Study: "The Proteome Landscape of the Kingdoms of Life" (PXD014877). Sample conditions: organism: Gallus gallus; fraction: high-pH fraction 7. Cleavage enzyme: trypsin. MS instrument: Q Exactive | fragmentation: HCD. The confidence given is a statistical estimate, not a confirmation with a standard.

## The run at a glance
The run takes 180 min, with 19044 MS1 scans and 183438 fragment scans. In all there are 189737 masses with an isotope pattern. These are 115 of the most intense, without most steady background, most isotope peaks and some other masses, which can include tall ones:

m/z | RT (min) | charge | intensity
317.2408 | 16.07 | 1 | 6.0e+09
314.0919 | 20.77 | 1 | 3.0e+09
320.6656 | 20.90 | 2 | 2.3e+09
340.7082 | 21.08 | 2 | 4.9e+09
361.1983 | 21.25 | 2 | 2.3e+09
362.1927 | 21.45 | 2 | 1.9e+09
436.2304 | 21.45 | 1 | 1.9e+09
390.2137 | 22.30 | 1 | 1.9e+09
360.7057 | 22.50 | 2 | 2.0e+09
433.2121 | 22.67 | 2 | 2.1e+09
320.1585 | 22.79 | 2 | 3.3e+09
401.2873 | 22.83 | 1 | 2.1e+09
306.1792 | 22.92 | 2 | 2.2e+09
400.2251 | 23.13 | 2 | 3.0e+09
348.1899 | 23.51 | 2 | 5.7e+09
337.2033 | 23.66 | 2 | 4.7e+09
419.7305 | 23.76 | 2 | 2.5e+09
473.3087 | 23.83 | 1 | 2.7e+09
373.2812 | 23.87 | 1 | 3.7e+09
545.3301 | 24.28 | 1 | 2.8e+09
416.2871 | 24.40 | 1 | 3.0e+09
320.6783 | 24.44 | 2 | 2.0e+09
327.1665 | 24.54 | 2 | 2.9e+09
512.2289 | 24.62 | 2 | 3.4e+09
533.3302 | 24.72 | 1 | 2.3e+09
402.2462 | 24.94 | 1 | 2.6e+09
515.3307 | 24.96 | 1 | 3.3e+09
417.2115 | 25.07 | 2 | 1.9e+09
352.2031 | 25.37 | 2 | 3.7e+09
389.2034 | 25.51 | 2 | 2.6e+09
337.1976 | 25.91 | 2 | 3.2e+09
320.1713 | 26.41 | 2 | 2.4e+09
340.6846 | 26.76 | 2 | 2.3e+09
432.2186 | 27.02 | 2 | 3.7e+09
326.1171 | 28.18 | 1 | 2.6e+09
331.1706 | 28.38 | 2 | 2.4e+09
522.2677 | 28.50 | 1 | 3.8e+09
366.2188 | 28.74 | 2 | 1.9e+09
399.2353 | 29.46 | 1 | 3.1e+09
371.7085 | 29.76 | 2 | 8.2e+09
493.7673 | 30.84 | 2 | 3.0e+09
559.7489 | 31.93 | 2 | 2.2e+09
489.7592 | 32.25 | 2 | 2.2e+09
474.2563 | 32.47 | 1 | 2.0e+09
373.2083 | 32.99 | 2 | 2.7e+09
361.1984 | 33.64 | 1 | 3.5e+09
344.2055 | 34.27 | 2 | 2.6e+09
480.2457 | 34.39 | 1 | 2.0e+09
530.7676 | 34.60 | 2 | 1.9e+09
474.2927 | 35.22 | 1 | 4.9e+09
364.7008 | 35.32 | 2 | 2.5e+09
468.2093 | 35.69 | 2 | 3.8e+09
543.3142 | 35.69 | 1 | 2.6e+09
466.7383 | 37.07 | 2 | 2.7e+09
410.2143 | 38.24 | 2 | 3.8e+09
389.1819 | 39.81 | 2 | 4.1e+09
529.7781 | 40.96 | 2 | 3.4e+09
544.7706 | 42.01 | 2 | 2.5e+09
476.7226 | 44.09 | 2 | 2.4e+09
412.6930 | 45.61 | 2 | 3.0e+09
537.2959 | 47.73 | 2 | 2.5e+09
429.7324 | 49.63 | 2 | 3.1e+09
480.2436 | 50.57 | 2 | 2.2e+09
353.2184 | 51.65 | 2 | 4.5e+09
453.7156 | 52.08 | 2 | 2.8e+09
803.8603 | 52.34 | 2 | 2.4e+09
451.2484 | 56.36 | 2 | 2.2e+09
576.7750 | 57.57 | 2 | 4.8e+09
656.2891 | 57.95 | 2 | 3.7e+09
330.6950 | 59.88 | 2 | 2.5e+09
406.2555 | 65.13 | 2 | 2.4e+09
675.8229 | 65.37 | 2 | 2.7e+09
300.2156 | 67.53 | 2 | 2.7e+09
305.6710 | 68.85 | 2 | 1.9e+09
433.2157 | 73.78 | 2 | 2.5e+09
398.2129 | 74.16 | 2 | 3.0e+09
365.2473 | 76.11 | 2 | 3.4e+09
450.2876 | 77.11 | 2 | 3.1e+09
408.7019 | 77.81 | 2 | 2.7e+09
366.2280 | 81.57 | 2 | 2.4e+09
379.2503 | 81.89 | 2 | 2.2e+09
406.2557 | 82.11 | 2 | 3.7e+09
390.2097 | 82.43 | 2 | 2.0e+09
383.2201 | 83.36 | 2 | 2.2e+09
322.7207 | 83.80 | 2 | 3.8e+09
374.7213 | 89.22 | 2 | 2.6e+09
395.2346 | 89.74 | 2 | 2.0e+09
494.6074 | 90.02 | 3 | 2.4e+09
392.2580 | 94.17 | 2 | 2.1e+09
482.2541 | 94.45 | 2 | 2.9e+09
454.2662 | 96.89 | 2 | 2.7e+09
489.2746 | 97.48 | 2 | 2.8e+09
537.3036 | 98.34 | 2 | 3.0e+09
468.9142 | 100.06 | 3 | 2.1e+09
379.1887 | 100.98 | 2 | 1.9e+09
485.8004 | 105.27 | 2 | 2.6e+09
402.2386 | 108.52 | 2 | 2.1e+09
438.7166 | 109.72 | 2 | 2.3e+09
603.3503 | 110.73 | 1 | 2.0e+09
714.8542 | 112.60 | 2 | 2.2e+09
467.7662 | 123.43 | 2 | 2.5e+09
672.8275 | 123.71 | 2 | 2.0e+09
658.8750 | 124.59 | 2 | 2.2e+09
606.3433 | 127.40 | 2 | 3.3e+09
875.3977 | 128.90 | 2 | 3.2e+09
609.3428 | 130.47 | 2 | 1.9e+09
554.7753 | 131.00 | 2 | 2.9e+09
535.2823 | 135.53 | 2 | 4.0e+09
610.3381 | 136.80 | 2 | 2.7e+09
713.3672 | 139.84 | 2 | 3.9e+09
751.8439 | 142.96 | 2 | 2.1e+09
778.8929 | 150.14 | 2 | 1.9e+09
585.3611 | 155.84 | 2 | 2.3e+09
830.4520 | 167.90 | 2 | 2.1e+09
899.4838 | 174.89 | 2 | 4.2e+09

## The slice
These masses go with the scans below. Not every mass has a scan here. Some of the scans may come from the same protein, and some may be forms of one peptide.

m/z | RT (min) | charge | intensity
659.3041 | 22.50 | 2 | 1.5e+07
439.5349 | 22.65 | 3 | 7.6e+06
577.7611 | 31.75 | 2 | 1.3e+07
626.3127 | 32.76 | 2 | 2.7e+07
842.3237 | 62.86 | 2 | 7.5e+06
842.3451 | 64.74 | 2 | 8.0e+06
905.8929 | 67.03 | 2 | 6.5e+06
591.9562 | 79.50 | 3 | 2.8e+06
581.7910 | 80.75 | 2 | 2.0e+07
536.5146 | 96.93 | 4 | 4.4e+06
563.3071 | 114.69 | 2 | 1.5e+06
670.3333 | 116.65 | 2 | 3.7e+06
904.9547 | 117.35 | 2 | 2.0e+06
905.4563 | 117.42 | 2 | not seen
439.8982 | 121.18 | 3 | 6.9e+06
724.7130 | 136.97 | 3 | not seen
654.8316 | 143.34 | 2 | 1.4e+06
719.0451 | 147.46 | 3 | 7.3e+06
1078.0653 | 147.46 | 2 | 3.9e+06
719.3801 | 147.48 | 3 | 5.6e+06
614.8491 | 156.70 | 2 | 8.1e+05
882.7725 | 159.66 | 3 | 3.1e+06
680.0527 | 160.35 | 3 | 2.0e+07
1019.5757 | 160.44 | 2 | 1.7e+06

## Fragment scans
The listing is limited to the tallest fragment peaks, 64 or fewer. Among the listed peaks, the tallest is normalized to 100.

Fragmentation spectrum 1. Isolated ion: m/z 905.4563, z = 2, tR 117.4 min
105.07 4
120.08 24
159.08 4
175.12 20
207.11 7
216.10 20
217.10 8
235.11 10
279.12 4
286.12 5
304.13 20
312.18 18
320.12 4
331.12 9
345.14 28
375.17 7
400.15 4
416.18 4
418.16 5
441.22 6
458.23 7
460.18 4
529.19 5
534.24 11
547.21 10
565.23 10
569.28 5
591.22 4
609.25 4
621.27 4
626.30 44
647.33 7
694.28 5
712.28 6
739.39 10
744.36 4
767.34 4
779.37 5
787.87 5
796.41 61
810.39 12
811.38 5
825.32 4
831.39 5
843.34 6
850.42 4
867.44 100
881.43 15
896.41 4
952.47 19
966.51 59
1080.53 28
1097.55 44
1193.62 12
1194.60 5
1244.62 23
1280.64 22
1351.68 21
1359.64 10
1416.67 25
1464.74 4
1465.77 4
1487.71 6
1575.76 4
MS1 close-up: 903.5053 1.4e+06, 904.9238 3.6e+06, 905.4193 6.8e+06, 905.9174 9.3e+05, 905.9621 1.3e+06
Candidate sequences:
#1 SQEIASLQAAYIC[+57.0215]AQR isolated at M+1 (confidence 0.99)
From: HAUS augmin like complex subunit 3 (HAUS3, A0A8V0YVG8)
Peaks accounted for:
- y1, 175.12
- b2, 216.10
- b3, 345.14
- b4, 458.23
- y4, 534.24
- y5, 647.33
- y6, 810.39
- y7, 881.43
- y8, 952.47
- y9, 1080.53
- y10, 1193.62
- y11, 1280.64
- y12, 1351.68

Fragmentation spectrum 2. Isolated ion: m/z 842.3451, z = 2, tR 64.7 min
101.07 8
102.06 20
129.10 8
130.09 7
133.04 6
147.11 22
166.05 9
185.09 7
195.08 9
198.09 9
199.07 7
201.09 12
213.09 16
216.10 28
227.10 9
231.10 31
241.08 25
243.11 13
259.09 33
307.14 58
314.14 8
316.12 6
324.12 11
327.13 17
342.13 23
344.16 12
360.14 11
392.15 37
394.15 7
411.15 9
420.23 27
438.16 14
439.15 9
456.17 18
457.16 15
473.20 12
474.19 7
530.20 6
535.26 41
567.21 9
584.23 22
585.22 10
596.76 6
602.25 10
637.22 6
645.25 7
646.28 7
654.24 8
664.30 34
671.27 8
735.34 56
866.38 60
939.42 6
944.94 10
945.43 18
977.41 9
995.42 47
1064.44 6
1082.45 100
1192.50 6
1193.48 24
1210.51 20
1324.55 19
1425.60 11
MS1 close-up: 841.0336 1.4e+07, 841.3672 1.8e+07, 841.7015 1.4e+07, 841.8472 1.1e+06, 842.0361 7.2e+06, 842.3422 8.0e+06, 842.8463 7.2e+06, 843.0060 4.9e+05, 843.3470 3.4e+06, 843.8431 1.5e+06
Candidate sequences:
#1 EETNQSEMAEDLC[+57.0215]K (confidence 0.99)
From: DNA-binding protein Ikaros (IKZF1, O42410)
Peaks accounted for:
- Q immonium, 101.07
- a1, 102.06
- y1-18, 129.10
- y1-17, 130.09
- C(cam) immonium, 133.04
- y1, 147.11
- internal TN-18, 198.09
- internal AE, 201.09
- internal TN, 216.10
- a2, 231.10
- b2-18, 241.08
- internal NQ, 243.11
- b2, 259.09
- y2, 307.14
- internal AED, 316.12
- b3-18, 342.13
- internal TNQ, 344.16
- b3, 360.14
- y3, 420.23
- b4-18, 456.17
- b4-17, 457.16
- internal ETNQ, 473.20
- b4, 474.19
- y4, 535.26
- b5-18, 584.23
- y10-18^2, 596.76
- b5, 602.25
- y5-18, 646.28
- y5, 664.30
- b6-18, 671.27
- y6, 735.34
- y7, 866.38
- y8-18, 977.41
- y8, 995.42
- y9-18, 1064.44
- y9, 1082.45
- y10-18, 1192.50
- y10-17, 1193.48
- y10, 1210.51
- y11, 1324.55
- y12, 1425.60

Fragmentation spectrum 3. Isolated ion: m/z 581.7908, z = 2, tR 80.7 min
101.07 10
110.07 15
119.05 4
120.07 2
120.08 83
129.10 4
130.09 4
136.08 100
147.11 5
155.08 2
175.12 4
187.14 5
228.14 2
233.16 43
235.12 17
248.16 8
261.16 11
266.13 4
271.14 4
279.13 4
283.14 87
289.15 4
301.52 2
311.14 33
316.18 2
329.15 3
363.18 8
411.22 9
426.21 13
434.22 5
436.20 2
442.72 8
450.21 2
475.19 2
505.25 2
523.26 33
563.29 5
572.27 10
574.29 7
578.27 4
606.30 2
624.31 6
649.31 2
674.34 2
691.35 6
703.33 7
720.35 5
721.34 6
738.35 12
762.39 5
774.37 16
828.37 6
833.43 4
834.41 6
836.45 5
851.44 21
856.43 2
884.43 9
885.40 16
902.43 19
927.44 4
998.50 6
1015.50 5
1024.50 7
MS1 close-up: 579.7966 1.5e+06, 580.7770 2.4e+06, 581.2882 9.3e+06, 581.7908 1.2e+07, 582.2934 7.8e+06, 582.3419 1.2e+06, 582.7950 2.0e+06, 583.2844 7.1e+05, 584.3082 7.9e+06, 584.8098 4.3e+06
Candidate sequences:
#1 FLQAEYYTK (confidence 0.99)
From: Helicase POLQ-like (HELQ, A0A8V0XG98)
Peaks accounted for:
- Q immonium, 101.07
- F immonium, 120.08
- y1-18, 129.10
- y1-17, 130.09
- Y immonium, 136.08
- y1, 147.11
- a2, 233.16
- y2, 248.16
- b2, 261.16
- y4-17^2, 279.13
- internal QAE, 329.15
- y3, 411.22
- y7-18^2, 442.72
- b5-17, 572.27
- y4, 574.29
- y5, 703.33
- y6, 774.37
- y7-18, 884.43
- y7-17, 885.40
- y7, 902.43
- y8, 1015.50

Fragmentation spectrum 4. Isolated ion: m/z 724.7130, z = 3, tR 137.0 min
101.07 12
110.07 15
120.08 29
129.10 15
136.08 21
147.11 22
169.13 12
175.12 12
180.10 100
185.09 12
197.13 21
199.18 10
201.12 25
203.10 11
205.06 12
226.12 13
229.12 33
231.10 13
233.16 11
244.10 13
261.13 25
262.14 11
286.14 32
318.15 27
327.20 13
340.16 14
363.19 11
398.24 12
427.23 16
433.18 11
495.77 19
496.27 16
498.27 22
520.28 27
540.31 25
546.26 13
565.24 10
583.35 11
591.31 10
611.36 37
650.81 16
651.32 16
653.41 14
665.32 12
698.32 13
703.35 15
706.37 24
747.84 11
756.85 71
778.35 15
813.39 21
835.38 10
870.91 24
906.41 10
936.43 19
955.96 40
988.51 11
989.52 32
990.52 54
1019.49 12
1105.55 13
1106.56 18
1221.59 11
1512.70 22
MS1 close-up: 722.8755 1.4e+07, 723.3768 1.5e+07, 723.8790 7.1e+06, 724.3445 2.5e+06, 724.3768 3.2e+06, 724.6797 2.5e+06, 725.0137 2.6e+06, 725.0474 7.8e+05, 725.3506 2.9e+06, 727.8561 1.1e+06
Candidate sequences:
#1 LSLTTPQNPSLLQNVDM[+15.9949]QR isolated at M+1 (confidence 0.80)
From: Nuclear receptor coactivator 6 (NCOA6, A0A8V0ZRM6), if the peptide is right
Peaks accounted for:
- Q immonium, 101.07
- y1, 175.12
- b2, 201.12
- y4, 565.24
- y6, 778.35
- y7, 906.41
- y8, 1019.49

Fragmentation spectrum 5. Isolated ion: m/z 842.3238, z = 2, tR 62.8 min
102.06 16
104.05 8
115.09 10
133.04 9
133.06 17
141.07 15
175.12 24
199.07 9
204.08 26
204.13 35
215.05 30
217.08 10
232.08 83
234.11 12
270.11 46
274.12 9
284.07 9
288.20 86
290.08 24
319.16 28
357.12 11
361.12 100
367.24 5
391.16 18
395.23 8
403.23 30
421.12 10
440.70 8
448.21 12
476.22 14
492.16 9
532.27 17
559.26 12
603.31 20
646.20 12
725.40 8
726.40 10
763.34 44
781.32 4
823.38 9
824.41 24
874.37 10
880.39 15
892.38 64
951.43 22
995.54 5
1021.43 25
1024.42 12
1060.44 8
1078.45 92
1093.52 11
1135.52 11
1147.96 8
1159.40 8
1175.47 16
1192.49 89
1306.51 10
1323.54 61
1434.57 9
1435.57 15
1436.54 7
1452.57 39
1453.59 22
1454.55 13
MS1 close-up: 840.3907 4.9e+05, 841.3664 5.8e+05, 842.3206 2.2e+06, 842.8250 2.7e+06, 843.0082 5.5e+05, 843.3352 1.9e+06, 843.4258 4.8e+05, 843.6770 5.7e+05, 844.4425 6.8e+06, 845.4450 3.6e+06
Candidate sequences:
#1 AC[+57.0215]EMNGEEC[+57.0215]AEDLR (confidence 0.99)
From: DNA-binding protein Ikaros (IKZF1, O42410)
Peaks accounted for:
- E immonium, 102.06
- M immonium, 104.05
- C(cam) immonium, 133.04
- y1, 175.12
- a2, 204.08
- b2, 232.08
- y2, 288.20
- internal C[+57.0215]E, 290.08
- b3, 361.12
- y3, 403.23
- internal C[+57.0215]EM, 421.12
- b4, 492.16
- y4, 532.27
- y5, 603.31
- b6-17, 646.20
- y6, 763.34
- y7-18, 874.37
- y7, 892.38
- y8, 1021.43
- y9-18, 1060.44
- y9, 1078.45
- y10-17, 1175.47
- y10, 1192.49
- y11-17, 1306.51
- y11, 1323.54
- y12-18, 1434.57
- y12-18 M+1, 1435.57
- y12, 1452.57
Likely co-fragmented peptide: RDNEEHVAPSPPQEEC[+57.0215]DGMDTN (3+), giving y1 133.06, y2 234.11, b6 781.32, b7 880.39, b8 951.43, b10 1135.52

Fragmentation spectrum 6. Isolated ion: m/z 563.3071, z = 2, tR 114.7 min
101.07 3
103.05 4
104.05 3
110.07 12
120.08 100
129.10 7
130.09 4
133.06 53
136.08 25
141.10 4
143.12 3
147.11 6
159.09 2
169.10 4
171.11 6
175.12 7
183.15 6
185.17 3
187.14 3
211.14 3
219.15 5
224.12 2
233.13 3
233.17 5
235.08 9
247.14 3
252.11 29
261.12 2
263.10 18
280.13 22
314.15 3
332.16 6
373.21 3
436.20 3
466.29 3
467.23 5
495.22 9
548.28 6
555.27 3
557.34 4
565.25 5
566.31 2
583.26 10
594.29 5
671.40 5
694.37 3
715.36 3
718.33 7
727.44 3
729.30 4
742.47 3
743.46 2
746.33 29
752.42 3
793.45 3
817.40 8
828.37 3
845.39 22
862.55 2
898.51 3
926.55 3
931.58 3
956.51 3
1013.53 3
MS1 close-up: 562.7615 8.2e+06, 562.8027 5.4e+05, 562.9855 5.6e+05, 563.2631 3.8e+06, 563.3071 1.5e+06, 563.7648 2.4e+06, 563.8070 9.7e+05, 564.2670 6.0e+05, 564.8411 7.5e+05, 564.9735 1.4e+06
Candidate sequences:
#1 APYVASEFLK isolated at M+1 (confidence 0.50)
From: Helicase POLQ-like (HELQ, A0A8V0XG98), if the peptide is right
Peaks accounted for:
- F immonium, 120.08
- y1-18, 129.10
- y1-17, 130.09
- Y immonium, 136.08
- a2, 141.10
- y1, 147.11
- b2, 169.10
- b3-18, 314.15
- b3, 332.16
- y6, 694.37
- b7, 718.33
- y7, 793.45
- y8, 956.51

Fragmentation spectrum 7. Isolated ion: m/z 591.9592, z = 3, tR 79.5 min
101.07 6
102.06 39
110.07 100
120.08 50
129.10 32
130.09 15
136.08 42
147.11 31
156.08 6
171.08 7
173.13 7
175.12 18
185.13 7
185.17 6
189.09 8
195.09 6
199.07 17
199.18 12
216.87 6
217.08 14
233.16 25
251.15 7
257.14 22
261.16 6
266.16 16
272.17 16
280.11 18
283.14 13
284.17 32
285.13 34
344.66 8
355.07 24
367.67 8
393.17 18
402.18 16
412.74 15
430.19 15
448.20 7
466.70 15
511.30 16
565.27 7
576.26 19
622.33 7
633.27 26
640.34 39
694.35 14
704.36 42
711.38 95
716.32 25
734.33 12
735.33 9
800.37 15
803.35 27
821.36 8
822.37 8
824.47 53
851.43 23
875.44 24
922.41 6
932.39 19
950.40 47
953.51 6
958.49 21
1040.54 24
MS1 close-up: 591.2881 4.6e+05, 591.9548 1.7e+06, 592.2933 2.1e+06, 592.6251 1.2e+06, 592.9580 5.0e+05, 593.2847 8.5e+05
Candidate sequences:
#1 HFYQGTSELAENLHK (confidence 0.99)
From: HAUS augmin like complex subunit 3 (HAUS3, A0A8V0YVG8)
Peaks accounted for:
- Q immonium, 101.07
- E immonium, 102.06
- H immonium, 110.07
- F immonium, 120.08
- y1-18, 129.10
- y1-17, 130.09
- Y immonium, 136.08
- y1, 147.11
- internal TS-18, 171.08
- internal LA, 185.13
- internal TS, 189.09
- internal SE-18, 199.07
- internal SE, 217.08
- internal LH, 251.15
- a2, 257.14
- y2-18, 266.16
- y2, 284.17
- b2, 285.13
- b6^2, 367.67
- b7-18^2, 402.18
- y7^2, 412.74
- b3-18, 430.19
- b3, 448.20
- b8-18^2, 466.70
- y4, 511.30
- b4, 576.26
- y5-18, 622.33
- b5, 633.27
- y5, 640.34
- y6-17, 694.35
- y6, 711.38
- b6-18, 716.32
- b6, 734.33
- b7-18, 803.35
- b7, 821.36
- b7 M+1, 822.37
- y7, 824.47
- a8, 922.41
- b8-18, 932.39
- b8, 950.40
- y8, 953.51
- y9, 1040.54

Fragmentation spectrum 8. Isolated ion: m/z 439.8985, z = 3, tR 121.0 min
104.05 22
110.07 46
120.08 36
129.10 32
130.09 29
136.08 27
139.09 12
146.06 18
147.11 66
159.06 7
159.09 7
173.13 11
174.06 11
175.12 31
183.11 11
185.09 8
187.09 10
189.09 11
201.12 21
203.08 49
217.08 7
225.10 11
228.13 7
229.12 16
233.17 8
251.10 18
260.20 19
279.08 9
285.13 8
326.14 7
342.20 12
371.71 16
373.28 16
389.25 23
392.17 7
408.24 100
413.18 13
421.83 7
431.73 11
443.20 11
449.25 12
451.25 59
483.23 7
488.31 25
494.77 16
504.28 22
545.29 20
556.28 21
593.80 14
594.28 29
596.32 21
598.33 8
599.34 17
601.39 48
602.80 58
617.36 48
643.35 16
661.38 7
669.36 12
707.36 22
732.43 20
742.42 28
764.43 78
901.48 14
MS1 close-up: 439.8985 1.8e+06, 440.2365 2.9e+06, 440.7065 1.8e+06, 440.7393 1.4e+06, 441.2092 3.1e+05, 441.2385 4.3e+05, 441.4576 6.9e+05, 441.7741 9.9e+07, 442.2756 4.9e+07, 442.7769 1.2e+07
Candidate sequences:
#1 IDTSHFLDTIR (confidence 0.99)
From: 2-(3-amino-3-carboxypropyl)histidine synthase subunit 1 (DPH1, Q5ZHX9)
Peaks accounted for:
- H immonium, 110.07
- F immonium, 120.08
- y1, 175.12
- a2, 201.12
- b2, 229.12
- internal TSH, 326.14
- y3, 389.25
- y7^2, 451.25
- y8^2, 494.77
- y4, 504.28
- y9^2, 545.29
- y10-18^2, 593.80
- y10^2, 602.80
- y5, 617.36
- y6, 764.43
- y7, 901.48
Likely co-fragmented peptide: M[+15.9949]MLDLLK (2+), giving y1 147.11, y2 260.20, b2 279.08, y3 373.28, b3 392.17, y4 488.31, y5 601.39, y6 732.43

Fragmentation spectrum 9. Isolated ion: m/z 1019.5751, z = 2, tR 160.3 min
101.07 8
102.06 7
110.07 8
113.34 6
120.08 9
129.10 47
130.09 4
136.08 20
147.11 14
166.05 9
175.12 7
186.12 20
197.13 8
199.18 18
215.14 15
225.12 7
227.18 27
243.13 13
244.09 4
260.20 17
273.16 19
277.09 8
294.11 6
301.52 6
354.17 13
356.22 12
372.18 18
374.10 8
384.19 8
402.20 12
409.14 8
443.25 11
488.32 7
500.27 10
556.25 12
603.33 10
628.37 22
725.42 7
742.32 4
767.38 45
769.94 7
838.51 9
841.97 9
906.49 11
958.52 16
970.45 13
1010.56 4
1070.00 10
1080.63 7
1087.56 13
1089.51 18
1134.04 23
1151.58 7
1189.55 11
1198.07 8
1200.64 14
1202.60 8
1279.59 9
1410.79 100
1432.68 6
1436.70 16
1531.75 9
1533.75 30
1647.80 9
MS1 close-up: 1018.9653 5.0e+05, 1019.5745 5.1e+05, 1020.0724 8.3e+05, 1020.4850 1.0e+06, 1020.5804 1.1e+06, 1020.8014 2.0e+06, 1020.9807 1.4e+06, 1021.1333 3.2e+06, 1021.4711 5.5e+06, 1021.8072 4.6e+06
Candidate sequences:
#1 LLESGKPILEGNALDEVLK (confidence 0.99)
From: HAUS augmin like complex subunit 3 (HAUS3, A0A8V0YVG8)
Peaks accounted for:
- E immonium, 102.06
- y1-18, 129.10
- y1-17, 130.09
- y1, 147.11
- a2, 199.18
- b2, 227.18
- y2, 260.20
- internal SGK, 273.16
- b3, 356.22
- internal ESGK, 402.20
- b4, 443.25
- b5, 500.27
- y5, 603.33
- b6, 628.37
- b7, 725.42
- y14^2, 769.94
- b8, 838.51
- y16^2, 841.97
- y17^2, 906.49
- y9, 958.52
- b10, 1080.63
- y10, 1087.56
- y11, 1200.64
- y13, 1410.79

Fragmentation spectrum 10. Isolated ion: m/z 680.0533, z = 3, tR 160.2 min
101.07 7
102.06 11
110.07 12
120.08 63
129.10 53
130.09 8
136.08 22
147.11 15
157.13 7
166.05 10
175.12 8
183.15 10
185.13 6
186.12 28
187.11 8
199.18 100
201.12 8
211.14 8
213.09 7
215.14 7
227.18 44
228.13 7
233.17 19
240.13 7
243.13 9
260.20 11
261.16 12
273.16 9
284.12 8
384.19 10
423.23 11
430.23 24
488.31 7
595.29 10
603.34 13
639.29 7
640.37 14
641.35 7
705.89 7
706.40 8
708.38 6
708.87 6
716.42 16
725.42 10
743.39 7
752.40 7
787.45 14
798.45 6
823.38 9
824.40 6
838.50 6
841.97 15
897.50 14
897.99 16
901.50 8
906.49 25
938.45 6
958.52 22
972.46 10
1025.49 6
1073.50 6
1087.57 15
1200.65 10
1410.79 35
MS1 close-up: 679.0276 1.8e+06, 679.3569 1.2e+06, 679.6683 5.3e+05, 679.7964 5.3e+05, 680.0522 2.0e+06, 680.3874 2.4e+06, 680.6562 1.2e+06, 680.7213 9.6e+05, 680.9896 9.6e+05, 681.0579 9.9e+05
The same neutral mass as scan 9, at another charge and at about the same time. Recurring here: scan 9's y2, y5, y9, y10, y11, y13, y16^2 and y17^2.
Candidate sequences:
#1 LLESGKPILEGNALDEVLK (confidence 0.99)
From: HAUS augmin like complex subunit 3 (HAUS3, A0A8V0YVG8)
Peaks accounted for:
- E immonium, 102.06
- y1-18, 129.10
- y1-17, 130.09
- y1, 147.11
- internal AL-28, 157.13
- internal PI-28, 183.15
- internal AL, 185.13
- internal GK, 186.12
- a2, 199.18
- internal PI, 211.14
- internal LE-28, 215.14
- b2, 227.18
- internal LE, 243.13
- y2, 260.20
- internal SGK, 273.16
- y4, 488.31
- y5, 603.34
- y13^2, 705.89
- y6, 716.42
- b7, 725.42
- y7, 787.45
- y15^2, 798.45
- b8, 838.50
- y16^2, 841.97
- y17-18^2, 897.50
- y17-17^2, 897.99
- y8, 901.50
- y17^2, 906.49
- y9, 958.52
- y10, 1087.57
- y11, 1200.65
- y13, 1410.79

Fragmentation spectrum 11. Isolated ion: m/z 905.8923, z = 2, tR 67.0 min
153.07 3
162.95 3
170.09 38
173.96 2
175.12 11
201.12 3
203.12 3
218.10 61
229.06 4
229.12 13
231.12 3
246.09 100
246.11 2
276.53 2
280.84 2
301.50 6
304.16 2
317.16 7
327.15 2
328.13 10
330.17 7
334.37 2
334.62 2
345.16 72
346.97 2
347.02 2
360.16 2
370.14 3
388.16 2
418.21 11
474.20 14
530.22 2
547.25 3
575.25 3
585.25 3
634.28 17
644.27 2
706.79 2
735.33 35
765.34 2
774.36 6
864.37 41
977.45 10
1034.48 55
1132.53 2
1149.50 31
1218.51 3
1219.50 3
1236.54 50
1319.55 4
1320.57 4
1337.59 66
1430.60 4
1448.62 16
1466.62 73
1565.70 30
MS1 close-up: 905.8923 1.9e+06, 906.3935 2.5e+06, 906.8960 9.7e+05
Candidate sequences:
#1 NMVETSDGLETSENER (confidence 0.99)
From: SECIS binding protein 2 like (SECISBP2L, A0A8V0ZC12)
Peaks accounted for:
- y1, 175.12
- internal VE-28, 201.12
- internal MV-28, 203.12
- a2, 218.10
- b2-17, 229.06
- internal VE, 229.12
- internal MV, 231.12
- b2, 246.09
- y2, 304.16
- a3, 317.16
- b3-18, 327.15
- b3-17, 328.13
- internal VET, 330.17
- b3, 345.16
- internal MVE, 360.16
- y3, 418.21
- b4, 474.20
- y4-17, 530.22
- y4, 547.25
- b5, 575.25
- y5, 634.28
- b6-18, 644.27
- y6, 735.33
- y7, 864.37
- y8, 977.45
- y9, 1034.48
- y10, 1149.50
- y11-17, 1219.50
- y11, 1236.54
- y12-17, 1320.57
- y12, 1337.59
- y13-18, 1448.62
- y13, 1466.62
- y14, 1565.70

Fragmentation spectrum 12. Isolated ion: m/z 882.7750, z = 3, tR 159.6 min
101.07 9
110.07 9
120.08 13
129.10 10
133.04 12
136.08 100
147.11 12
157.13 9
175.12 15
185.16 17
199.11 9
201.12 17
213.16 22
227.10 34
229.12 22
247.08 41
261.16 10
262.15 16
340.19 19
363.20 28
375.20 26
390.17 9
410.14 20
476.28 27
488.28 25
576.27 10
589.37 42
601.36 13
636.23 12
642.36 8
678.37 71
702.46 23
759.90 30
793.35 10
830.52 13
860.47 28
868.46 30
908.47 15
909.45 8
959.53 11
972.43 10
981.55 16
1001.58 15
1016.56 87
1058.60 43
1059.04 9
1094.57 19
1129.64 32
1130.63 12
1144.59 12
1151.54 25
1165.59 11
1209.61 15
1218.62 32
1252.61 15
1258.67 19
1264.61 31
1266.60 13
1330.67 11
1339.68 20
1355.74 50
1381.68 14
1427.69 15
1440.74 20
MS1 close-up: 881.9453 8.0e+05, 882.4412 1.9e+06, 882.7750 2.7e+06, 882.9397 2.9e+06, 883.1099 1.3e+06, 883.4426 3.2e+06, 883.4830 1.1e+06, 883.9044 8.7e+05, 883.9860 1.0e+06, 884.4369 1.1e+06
Candidate sequences:
#1 LDSDVNALHDALYC[+57.0215]GGNQILLTSR isolated at M+1 (confidence 0.99)
From: HAUS augmin like complex subunit 3 (HAUS3, A0A8V0YVG8)
Peaks accounted for:
- Q immonium, 101.07
- H immonium, 110.07
- C(cam) immonium, 133.04
- Y immonium, 136.08
- y1, 175.12
- a2, 201.12
- b2, 229.12
- y2, 262.15
- y3, 363.20
- y4, 476.28
- b11^2, 576.27
- y5, 589.37
- y6, 702.46
- y7, 830.52
- y16^2, 909.45
- b18^2, 972.43
- y9, 1001.58
- y10, 1058.60
- b11, 1151.54
- y21^2, 1165.59
- y11, 1218.62
- b12, 1264.61
- y23^2, 1266.60
- y12, 1381.68
- b13, 1427.69

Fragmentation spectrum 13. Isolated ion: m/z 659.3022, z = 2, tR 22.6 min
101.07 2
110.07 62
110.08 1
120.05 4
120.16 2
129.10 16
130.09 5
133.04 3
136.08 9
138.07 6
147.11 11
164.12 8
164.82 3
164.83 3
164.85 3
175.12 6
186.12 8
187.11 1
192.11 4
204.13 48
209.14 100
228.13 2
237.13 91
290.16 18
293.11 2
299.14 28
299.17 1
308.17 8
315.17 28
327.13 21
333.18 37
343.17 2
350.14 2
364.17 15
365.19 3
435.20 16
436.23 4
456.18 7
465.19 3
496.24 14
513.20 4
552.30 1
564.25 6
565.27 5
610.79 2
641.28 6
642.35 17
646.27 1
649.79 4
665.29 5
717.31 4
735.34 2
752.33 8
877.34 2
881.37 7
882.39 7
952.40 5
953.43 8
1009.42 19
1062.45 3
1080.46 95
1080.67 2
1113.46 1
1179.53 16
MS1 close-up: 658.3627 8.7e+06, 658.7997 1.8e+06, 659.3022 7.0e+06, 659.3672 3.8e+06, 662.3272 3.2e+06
Candidate sequences:
#1 HVAGAESTEAC[+57.0215]GK isolated at M+1 (confidence 0.99)
From: HAUS augmin like complex subunit 3 (HAUS3, A0A8V0YVG8)
Peaks accounted for:
- H immonium, 110.07
- y1-18, 129.10
- y1-17, 130.09
- C(cam) immonium, 133.04
- y1, 147.11
- y2-18, 186.12
- y2-17, 187.11
- y2, 204.13
- a2, 209.14
- internal VAG, 228.13
- b2, 237.13
- b3-18, 290.16
- internal VAGA, 299.17
- b3, 308.17
- y3, 364.17
- b4, 365.19
- y4, 435.20
- b5, 436.23
- y5, 564.25
- b6, 565.27
- p-18^2, 649.79
- y6, 665.29
- b8-18, 735.34
- y7, 752.33
- y8, 881.37
- b9, 882.39
- y9, 952.40
- b10, 953.43
- y10, 1009.42
- y11-18, 1062.45
- y11, 1080.46
- b11, 1113.46
- y12, 1179.53

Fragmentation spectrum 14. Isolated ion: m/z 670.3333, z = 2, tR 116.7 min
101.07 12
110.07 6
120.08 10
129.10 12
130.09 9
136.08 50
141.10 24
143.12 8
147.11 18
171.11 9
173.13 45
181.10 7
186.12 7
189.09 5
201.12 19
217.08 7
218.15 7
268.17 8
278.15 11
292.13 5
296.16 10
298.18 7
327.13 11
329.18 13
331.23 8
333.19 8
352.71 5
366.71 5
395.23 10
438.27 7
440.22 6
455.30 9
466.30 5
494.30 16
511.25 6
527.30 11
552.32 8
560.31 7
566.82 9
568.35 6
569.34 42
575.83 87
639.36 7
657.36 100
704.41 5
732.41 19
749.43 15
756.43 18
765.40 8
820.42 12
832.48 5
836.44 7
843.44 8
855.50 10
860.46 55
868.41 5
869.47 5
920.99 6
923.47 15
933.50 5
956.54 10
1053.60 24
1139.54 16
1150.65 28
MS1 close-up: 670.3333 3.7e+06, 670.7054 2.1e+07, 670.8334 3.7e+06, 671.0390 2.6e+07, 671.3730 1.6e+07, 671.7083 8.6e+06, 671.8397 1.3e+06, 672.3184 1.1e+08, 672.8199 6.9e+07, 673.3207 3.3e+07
Candidate sequences:
#1 SLSESASTMLWK (confidence 0.99)
From: SECIS binding protein 2 like (SECISBP2L, A0A8V0ZC12)
Peaks accounted for:
- y1-18, 129.10
- y1-17, 130.09
- y1, 147.11
- a2, 173.13
- b2, 201.12
- y2, 333.19
- y6, 765.40
- y7, 836.44
- y8, 923.47
- y10, 1139.54

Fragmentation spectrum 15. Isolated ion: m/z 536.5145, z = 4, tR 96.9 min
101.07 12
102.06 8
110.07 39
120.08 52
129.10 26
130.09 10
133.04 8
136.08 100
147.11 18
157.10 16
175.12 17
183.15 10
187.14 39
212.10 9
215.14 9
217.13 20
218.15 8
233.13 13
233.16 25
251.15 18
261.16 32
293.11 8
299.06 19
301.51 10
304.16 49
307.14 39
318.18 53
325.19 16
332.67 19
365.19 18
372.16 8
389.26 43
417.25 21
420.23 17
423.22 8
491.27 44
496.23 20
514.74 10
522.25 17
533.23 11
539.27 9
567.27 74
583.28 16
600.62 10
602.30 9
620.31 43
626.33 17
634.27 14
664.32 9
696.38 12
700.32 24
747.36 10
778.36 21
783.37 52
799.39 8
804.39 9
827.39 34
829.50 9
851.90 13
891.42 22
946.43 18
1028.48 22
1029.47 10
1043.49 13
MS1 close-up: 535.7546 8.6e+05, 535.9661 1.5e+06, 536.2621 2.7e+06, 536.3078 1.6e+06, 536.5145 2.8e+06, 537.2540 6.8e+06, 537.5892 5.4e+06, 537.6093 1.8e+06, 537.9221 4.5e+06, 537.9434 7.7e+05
Candidate sequences:
#1 QTIPFGVAYHHSGLTNDER isolated at M+1 (confidence 0.99)
From: Helicase POLQ-like (HELQ, A0A8V0XG98)
Peaks accounted for:
- a1, 101.07
- E immonium, 102.06
- H immonium, 110.07
- F immonium, 120.08
- Y immonium, 136.08
- y1, 175.12
- b2-18, 212.10
- y2, 304.16
- b3-18, 325.19
- b4-17, 423.22
- y9^2, 514.74
- y4, 533.23
- y10^2, 583.28
- y16^3, 600.62
- b6-18, 626.33
- y5, 634.27
- y12^2, 700.32
- y6, 747.36
- y14^2, 778.36
- y7, 804.39
- y15^2, 851.90
- y8, 891.42
- y9, 1028.48

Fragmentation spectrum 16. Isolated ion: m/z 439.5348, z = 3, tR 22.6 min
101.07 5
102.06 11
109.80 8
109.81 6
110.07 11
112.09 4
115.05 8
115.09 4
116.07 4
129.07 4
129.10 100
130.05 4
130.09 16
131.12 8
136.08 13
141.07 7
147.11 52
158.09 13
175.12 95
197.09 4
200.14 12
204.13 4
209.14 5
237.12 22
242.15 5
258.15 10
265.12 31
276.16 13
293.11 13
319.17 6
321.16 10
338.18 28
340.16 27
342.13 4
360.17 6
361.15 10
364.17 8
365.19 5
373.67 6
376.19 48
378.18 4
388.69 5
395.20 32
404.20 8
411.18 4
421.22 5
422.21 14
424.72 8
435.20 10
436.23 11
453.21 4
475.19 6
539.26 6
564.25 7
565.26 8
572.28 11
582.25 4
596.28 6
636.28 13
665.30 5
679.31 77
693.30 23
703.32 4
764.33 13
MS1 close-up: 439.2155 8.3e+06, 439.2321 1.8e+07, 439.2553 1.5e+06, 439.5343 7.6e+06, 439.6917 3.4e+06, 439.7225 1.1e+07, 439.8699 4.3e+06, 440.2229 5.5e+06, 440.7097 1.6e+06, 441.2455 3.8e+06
Candidate sequences:
#1 HVAGAESTEAC[+57.0215]GK (confidence 0.99)
From: HAUS augmin like complex subunit 3 (HAUS3, A0A8V0YVG8)
Peaks accounted for:
- E immonium, 102.06
- H immonium, 110.07
- y1-18, 129.10
- y1-17, 130.09
- y1, 147.11
- y2, 204.13
- a2, 209.14
- y3, 364.17
- b4, 365.19
- y4, 435.20
- b5, 436.23
- y5, 564.25
- b6, 565.26
- y6, 665.30

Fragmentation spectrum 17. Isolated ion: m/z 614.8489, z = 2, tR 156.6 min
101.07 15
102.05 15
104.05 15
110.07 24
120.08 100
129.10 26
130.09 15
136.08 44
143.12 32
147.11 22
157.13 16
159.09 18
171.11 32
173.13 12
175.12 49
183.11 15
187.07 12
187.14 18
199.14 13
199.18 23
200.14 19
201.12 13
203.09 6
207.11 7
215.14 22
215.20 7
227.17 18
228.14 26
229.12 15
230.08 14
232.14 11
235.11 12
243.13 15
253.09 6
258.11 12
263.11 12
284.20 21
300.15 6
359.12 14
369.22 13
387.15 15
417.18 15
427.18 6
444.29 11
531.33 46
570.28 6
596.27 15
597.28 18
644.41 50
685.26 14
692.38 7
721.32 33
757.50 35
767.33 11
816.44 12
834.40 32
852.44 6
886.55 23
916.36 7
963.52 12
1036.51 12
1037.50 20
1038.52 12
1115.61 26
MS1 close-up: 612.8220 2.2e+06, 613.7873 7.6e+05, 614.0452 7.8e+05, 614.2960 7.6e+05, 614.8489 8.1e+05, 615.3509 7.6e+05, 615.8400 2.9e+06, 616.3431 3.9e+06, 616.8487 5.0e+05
Candidate sequences:
#1 LN[+0.9840]NELLSLVGR (confidence 0.75)
#2 LNN[+0.9840]ELLSLVGR (confidence 0.25)
The site of the modification is ambiguous.
From: HAUS augmin like complex subunit 3 (HAUS3, A0A8V0YVG8)
Peaks accounted for (best match):
- E immonium, 102.05
- y1, 175.12
- a2, 201.12
- b2, 229.12
- y2, 232.14
- internal N[+0.9840]NE, 359.12
- y4, 444.29
- y5, 531.33
- y6, 644.41
- y7, 757.50
- y10, 1115.61

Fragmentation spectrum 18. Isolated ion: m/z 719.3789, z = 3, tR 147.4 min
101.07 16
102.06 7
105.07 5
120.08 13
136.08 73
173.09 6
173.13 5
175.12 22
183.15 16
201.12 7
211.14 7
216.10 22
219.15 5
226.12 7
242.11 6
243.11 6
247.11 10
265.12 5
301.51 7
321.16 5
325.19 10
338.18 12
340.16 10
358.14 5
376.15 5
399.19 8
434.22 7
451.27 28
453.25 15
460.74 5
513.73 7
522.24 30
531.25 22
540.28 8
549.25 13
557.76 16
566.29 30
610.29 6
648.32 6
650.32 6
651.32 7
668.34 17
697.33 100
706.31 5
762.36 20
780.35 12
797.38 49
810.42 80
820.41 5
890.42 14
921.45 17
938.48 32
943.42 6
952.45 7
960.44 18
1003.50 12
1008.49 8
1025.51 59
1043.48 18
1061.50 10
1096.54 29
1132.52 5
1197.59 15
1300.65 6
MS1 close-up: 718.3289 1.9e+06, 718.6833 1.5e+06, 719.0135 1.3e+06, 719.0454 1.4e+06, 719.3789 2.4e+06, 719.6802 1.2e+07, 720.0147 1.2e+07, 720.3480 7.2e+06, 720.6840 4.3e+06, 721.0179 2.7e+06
Candidate sequences:
#1 LSLTTPQNPSLLQNVDMQR isolated at M+1 (confidence 0.90)
From: Nuclear receptor coactivator 6 (NCOA6, A0A8V0ZRM6)
Peaks accounted for:
- Q immonium, 101.07
- a2, 173.13
- y1, 175.12
- b2, 201.12
- y3, 434.22
- y4, 549.25
- y5, 648.32
- y6, 762.36
- y14^2, 820.41
- y7, 890.42
- y16^2, 921.45
- y8, 1003.50
- y11, 1300.65

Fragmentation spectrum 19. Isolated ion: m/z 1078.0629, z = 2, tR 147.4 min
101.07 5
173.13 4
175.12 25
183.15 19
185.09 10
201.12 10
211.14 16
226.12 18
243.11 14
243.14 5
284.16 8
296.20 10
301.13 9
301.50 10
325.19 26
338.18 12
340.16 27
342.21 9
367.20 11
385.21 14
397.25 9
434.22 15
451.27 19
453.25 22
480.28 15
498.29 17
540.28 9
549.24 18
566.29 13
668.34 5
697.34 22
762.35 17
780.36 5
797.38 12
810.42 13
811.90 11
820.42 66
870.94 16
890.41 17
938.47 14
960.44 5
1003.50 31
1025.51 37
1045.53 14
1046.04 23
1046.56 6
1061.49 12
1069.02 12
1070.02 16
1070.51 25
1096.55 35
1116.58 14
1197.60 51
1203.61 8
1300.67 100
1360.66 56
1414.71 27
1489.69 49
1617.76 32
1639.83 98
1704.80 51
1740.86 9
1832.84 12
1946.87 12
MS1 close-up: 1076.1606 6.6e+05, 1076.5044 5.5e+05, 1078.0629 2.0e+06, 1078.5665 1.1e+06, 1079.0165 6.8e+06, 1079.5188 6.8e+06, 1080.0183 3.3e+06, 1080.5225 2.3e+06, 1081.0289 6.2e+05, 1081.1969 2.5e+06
Candidate sequences:
#1 LSLTTPQNPSLLQNVDMQR (confidence 0.99)
From: Nuclear receptor coactivator 6 (NCOA6, A0A8V0ZRM6)
Peaks accounted for:
- Q immonium, 101.07
- a2, 173.13
- y1, 175.12
- b2, 201.12
- b3-18, 296.20
- internal PQN, 340.16
- b4-18, 397.25
- y3, 434.22
- b5-18, 498.29
- y4, 549.24
- y6, 762.35
- y14-17^2, 811.90
- y14^2, 820.42
- y15^2, 870.94
- y7, 890.41
- y8, 1003.50
- y9, 1116.58
- y10, 1203.61
- y11, 1300.67
- y12, 1414.71
- y14, 1639.83
- y15, 1740.86

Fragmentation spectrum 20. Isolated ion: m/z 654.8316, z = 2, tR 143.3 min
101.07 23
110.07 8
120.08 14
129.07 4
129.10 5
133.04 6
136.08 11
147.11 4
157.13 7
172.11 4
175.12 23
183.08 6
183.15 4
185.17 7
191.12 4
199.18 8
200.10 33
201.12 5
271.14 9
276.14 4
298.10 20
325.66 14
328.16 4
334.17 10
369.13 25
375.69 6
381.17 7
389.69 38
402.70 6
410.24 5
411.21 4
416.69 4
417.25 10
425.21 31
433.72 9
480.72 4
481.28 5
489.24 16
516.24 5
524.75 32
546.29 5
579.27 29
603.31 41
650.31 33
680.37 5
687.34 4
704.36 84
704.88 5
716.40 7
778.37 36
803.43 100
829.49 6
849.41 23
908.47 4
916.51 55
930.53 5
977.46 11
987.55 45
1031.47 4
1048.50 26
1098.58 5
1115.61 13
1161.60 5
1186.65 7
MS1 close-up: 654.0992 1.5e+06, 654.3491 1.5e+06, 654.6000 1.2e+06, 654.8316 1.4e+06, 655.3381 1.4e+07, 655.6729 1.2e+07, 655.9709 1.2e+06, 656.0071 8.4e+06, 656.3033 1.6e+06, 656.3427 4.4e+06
Candidate sequences:
#1 FAC[+57.0215]TIADIIER (confidence 0.75)
From: 2-(3-amino-3-carboxypropyl)histidine synthase subunit 1 (DPH1, Q5ZHX9), if the peptide is right
Peaks accounted for:
- F immonium, 120.08
- C(cam) immonium, 133.04
- y1, 175.12
- a2, 191.12
- y3, 417.25
- y6, 716.40
- y7, 829.49
- y8, 930.53
- y10, 1161.60

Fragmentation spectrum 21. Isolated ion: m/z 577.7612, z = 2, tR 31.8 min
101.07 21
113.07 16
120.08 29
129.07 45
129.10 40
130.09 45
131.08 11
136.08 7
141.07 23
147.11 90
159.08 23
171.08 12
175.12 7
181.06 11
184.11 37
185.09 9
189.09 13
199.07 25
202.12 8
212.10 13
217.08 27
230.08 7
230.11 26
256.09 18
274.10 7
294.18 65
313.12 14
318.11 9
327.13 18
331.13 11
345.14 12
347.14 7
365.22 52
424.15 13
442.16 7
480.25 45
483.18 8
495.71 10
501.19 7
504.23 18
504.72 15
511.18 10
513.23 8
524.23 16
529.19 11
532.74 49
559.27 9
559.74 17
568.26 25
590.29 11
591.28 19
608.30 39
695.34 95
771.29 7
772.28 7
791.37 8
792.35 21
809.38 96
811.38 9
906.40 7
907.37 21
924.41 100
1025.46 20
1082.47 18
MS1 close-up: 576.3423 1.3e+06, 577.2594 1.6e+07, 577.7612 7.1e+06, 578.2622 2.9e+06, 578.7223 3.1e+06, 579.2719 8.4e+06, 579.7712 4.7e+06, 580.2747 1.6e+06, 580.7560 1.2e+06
Candidate sequences:
#1 AGTDNSQDAFK isolated at M+1 (confidence 0.99)
From: DNA-binding protein Ikaros (IKZF1, O42410)
Peaks accounted for:
- a2, 101.07
- F immonium, 120.08
- b2, 129.07
- y1-18, 129.10
- y1-17, 130.09
- internal GT-28, 131.08
- internal GT-18, 141.07
- y1, 147.11
- internal GT, 159.08
- internal TD-28, 189.09
- internal TD-18, 199.07
- a3, 202.12
- b3-18, 212.10
- internal TD, 217.08
- internal DN, 230.08
- b3, 230.11
- internal GTD-18, 256.09
- internal GTD, 274.10
- y2, 294.18
- internal TDN-18, 313.12
- b4-18, 327.13
- internal TDN, 331.13
- b4, 345.14
- y3, 365.22
- b5-17, 442.16
- y4, 480.25
- y9-18^2, 504.23
- y9-17^2, 504.72
- y9^2, 513.23
- b6-17, 529.19
- y10-18^2, 532.74
- p-18^2, 568.26
- y5-18, 590.29
- y5-17, 591.28
- y5, 608.30
- y6, 695.34
- b8-18, 771.29
- b8-17, 772.28
- y7-18, 791.37
- y7-17, 792.35
- y7, 809.38
- y8-18, 906.40
- y8-17, 907.37
- y8, 924.41
- y9, 1025.46
- y10, 1082.47

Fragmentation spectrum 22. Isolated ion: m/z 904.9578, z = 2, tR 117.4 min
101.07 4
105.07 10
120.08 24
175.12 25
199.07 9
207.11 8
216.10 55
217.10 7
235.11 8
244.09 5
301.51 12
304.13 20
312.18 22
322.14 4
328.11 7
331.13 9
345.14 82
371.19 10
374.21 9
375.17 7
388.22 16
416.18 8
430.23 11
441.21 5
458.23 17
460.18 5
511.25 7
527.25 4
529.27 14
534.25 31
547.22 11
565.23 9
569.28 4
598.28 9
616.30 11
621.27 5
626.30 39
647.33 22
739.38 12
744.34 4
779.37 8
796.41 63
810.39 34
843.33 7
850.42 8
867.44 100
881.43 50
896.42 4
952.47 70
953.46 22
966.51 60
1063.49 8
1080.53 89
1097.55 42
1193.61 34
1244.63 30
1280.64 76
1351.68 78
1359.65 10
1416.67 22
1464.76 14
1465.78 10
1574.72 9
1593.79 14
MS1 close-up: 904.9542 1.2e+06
Candidate sequences:
#1 SQEIASLQAAYIC[+57.0215]AQR (confidence 0.90)
From: HAUS augmin like complex subunit 3 (HAUS3, A0A8V0YVG8)
Peaks accounted for:
- Q immonium, 101.07
- y1, 175.12
- b2-17, 199.07
- b2, 216.10
- b3-17, 328.11
- b3, 345.14
- internal QEI, 371.19
- y3, 374.21
- a4, 430.23
- b4, 458.23
- b5-18, 511.25
- y4, 534.25
- b6-18, 598.28
- b6, 616.30
- y5, 647.33
- y6, 810.39
- y7, 881.43
- y8, 952.47
- y9, 1080.53
- y10, 1193.61
- y11, 1280.64
- y12, 1351.68
- y13, 1464.76
- y14, 1593.79
Likely co-fragmented peptide: FSSAGDFMVAGIGQEHR (2+), giving b2 235.11, y2 312.18, b3 322.14, b6 565.23, y4 569.28, y5 626.30, y7 796.41, b8 843.33, y8 867.44, y9 966.51, y10 1097.55, y11 1244.63, y12 1359.65, y13 1416.67

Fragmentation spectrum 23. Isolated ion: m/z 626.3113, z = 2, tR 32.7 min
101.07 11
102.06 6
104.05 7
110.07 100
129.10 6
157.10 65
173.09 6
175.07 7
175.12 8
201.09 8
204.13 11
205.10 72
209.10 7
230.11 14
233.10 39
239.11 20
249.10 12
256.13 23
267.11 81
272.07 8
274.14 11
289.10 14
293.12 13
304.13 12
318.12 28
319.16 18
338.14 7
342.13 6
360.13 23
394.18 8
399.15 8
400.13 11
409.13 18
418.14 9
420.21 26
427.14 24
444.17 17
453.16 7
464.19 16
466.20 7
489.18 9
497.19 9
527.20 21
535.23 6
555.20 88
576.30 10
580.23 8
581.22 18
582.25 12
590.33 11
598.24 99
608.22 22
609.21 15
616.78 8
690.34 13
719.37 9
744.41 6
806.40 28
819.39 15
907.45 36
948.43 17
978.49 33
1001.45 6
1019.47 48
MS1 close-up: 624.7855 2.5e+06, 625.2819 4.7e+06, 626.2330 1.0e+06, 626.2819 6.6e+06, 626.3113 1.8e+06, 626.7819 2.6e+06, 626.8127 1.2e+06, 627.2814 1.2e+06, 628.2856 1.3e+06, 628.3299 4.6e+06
Candidate sequences:
#1 SSVATSESTVQR (confidence 0.90)
From: Nuclear receptor coactivator 6 (NCOA6, A0A8V0ZRM6)
Peaks accounted for:
- Q immonium, 101.07
- E immonium, 102.06
- b2, 175.07
- y1, 175.12
- b3-18, 256.13
- b3, 274.14
- y5, 590.33
- y6, 719.37
- y7, 806.40
- y8, 907.45
- y9, 978.49
Likely co-fragmented peptide: TMAEENGVTDGK (2+), giving y2 204.13, b2 233.10, b3 304.13, y3 319.16, y4 420.21, y6 576.30, y7 690.34, y8 819.39, y9 948.43, y10 1019.47

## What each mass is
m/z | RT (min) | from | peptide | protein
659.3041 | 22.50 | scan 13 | HVAGAESTEAC[+57.0215]GK isolated at M+1 | HAUS3
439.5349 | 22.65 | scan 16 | HVAGAESTEAC[+57.0215]GK | HAUS3
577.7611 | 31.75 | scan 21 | AGTDNSQDAFK isolated at M+1 | IKZF1
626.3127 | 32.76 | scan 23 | SSVATSESTVQR | NCOA6
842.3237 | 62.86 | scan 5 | AC[+57.0215]EMNGEEC[+57.0215]AEDLR | IKZF1
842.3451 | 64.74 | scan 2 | EETNQSEMAEDLC[+57.0215]K | IKZF1
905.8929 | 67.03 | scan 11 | NMVETSDGLETSENER | SECISBP2L
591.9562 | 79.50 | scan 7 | HFYQGTSELAENLHK | HAUS3
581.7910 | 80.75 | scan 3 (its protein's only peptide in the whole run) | FLQAEYYTK | HELQ (rests on one peptide)
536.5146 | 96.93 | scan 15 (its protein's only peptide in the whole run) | QTIPFGVAYHHSGLTNDER isolated at M+1 | HELQ (rests on one peptide)
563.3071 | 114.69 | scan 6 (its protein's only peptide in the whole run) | APYVASEFLK isolated at M+1 (uncertain) | HELQ, if the peptide is right (rests on one peptide)
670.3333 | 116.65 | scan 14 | SLSESASTMLWK | SECISBP2L
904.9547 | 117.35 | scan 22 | SQEIASLQAAYIC[+57.0215]AQR | HAUS3
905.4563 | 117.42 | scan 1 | SQEIASLQAAYIC[+57.0215]AQR isolated at M+1 | HAUS3
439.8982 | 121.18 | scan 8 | IDTSHFLDTIR | DPH1
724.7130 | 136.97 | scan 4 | LSLTTPQNPSLLQNVDM[+15.9949]QR isolated at M+1 (uncertain) | NCOA6, if the peptide is right
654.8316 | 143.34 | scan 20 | FAC[+57.0215]TIADIIER (uncertain) | DPH1, if the peptide is right
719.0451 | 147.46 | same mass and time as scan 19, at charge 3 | LSLTTPQNPSLLQNVDMQR | NCOA6
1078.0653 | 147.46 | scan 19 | LSLTTPQNPSLLQNVDMQR | NCOA6
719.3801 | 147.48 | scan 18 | LSLTTPQNPSLLQNVDMQR isolated at M+1 | NCOA6
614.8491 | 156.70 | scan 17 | LN[+0.9840]NELLSLVGR (site uncertain) | HAUS3
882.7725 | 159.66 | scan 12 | LDSDVNALHDALYC[+57.0215]GGNQILLTSR isolated at M+1 | HAUS3
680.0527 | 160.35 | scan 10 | LLESGKPILEGNALDEVLK | HAUS3
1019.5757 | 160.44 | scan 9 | LLESGKPILEGNALDEVLK | HAUS3

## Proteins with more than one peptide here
- Scans 1, 7, 9, 10, 12, 13, 16, 17 and 22: 6 peptides of HAUS augmin like complex subunit 3 (HAUS3, A0A8V0YVG8). These scans cover residues 64-82, 163-173, 223-237, 248-276 and 503-526 of its 609 residues.
- Scans 2, 5 and 21: 3 peptides of DNA-binding protein Ikaros (IKZF1, O42410). These scans cover residues 70-83, 242-255 and 439-449 of its 518 residues.
- Scans 3 and 15: 2 peptides of Helicase POLQ-like (HELQ, A0A8V0XG98). These scans cover residues 469-477 and 594-612 of its 1050 residues. Scan 6 may belong here too.
- Scans 11 and 14: 2 peptides of SECIS binding protein 2 like (SECISBP2L, A0A8V0ZC12). These scans cover residues 229-240 and 884-899 of its 1102 residues.
- Scans 18, 19 and 23: 2 peptides of Nuclear receptor coactivator 6 (NCOA6, A0A8V0ZRM6). These scans cover residues 1336-1354 and 1965-1976 of its 2053 residues. Scan 4 may belong here too.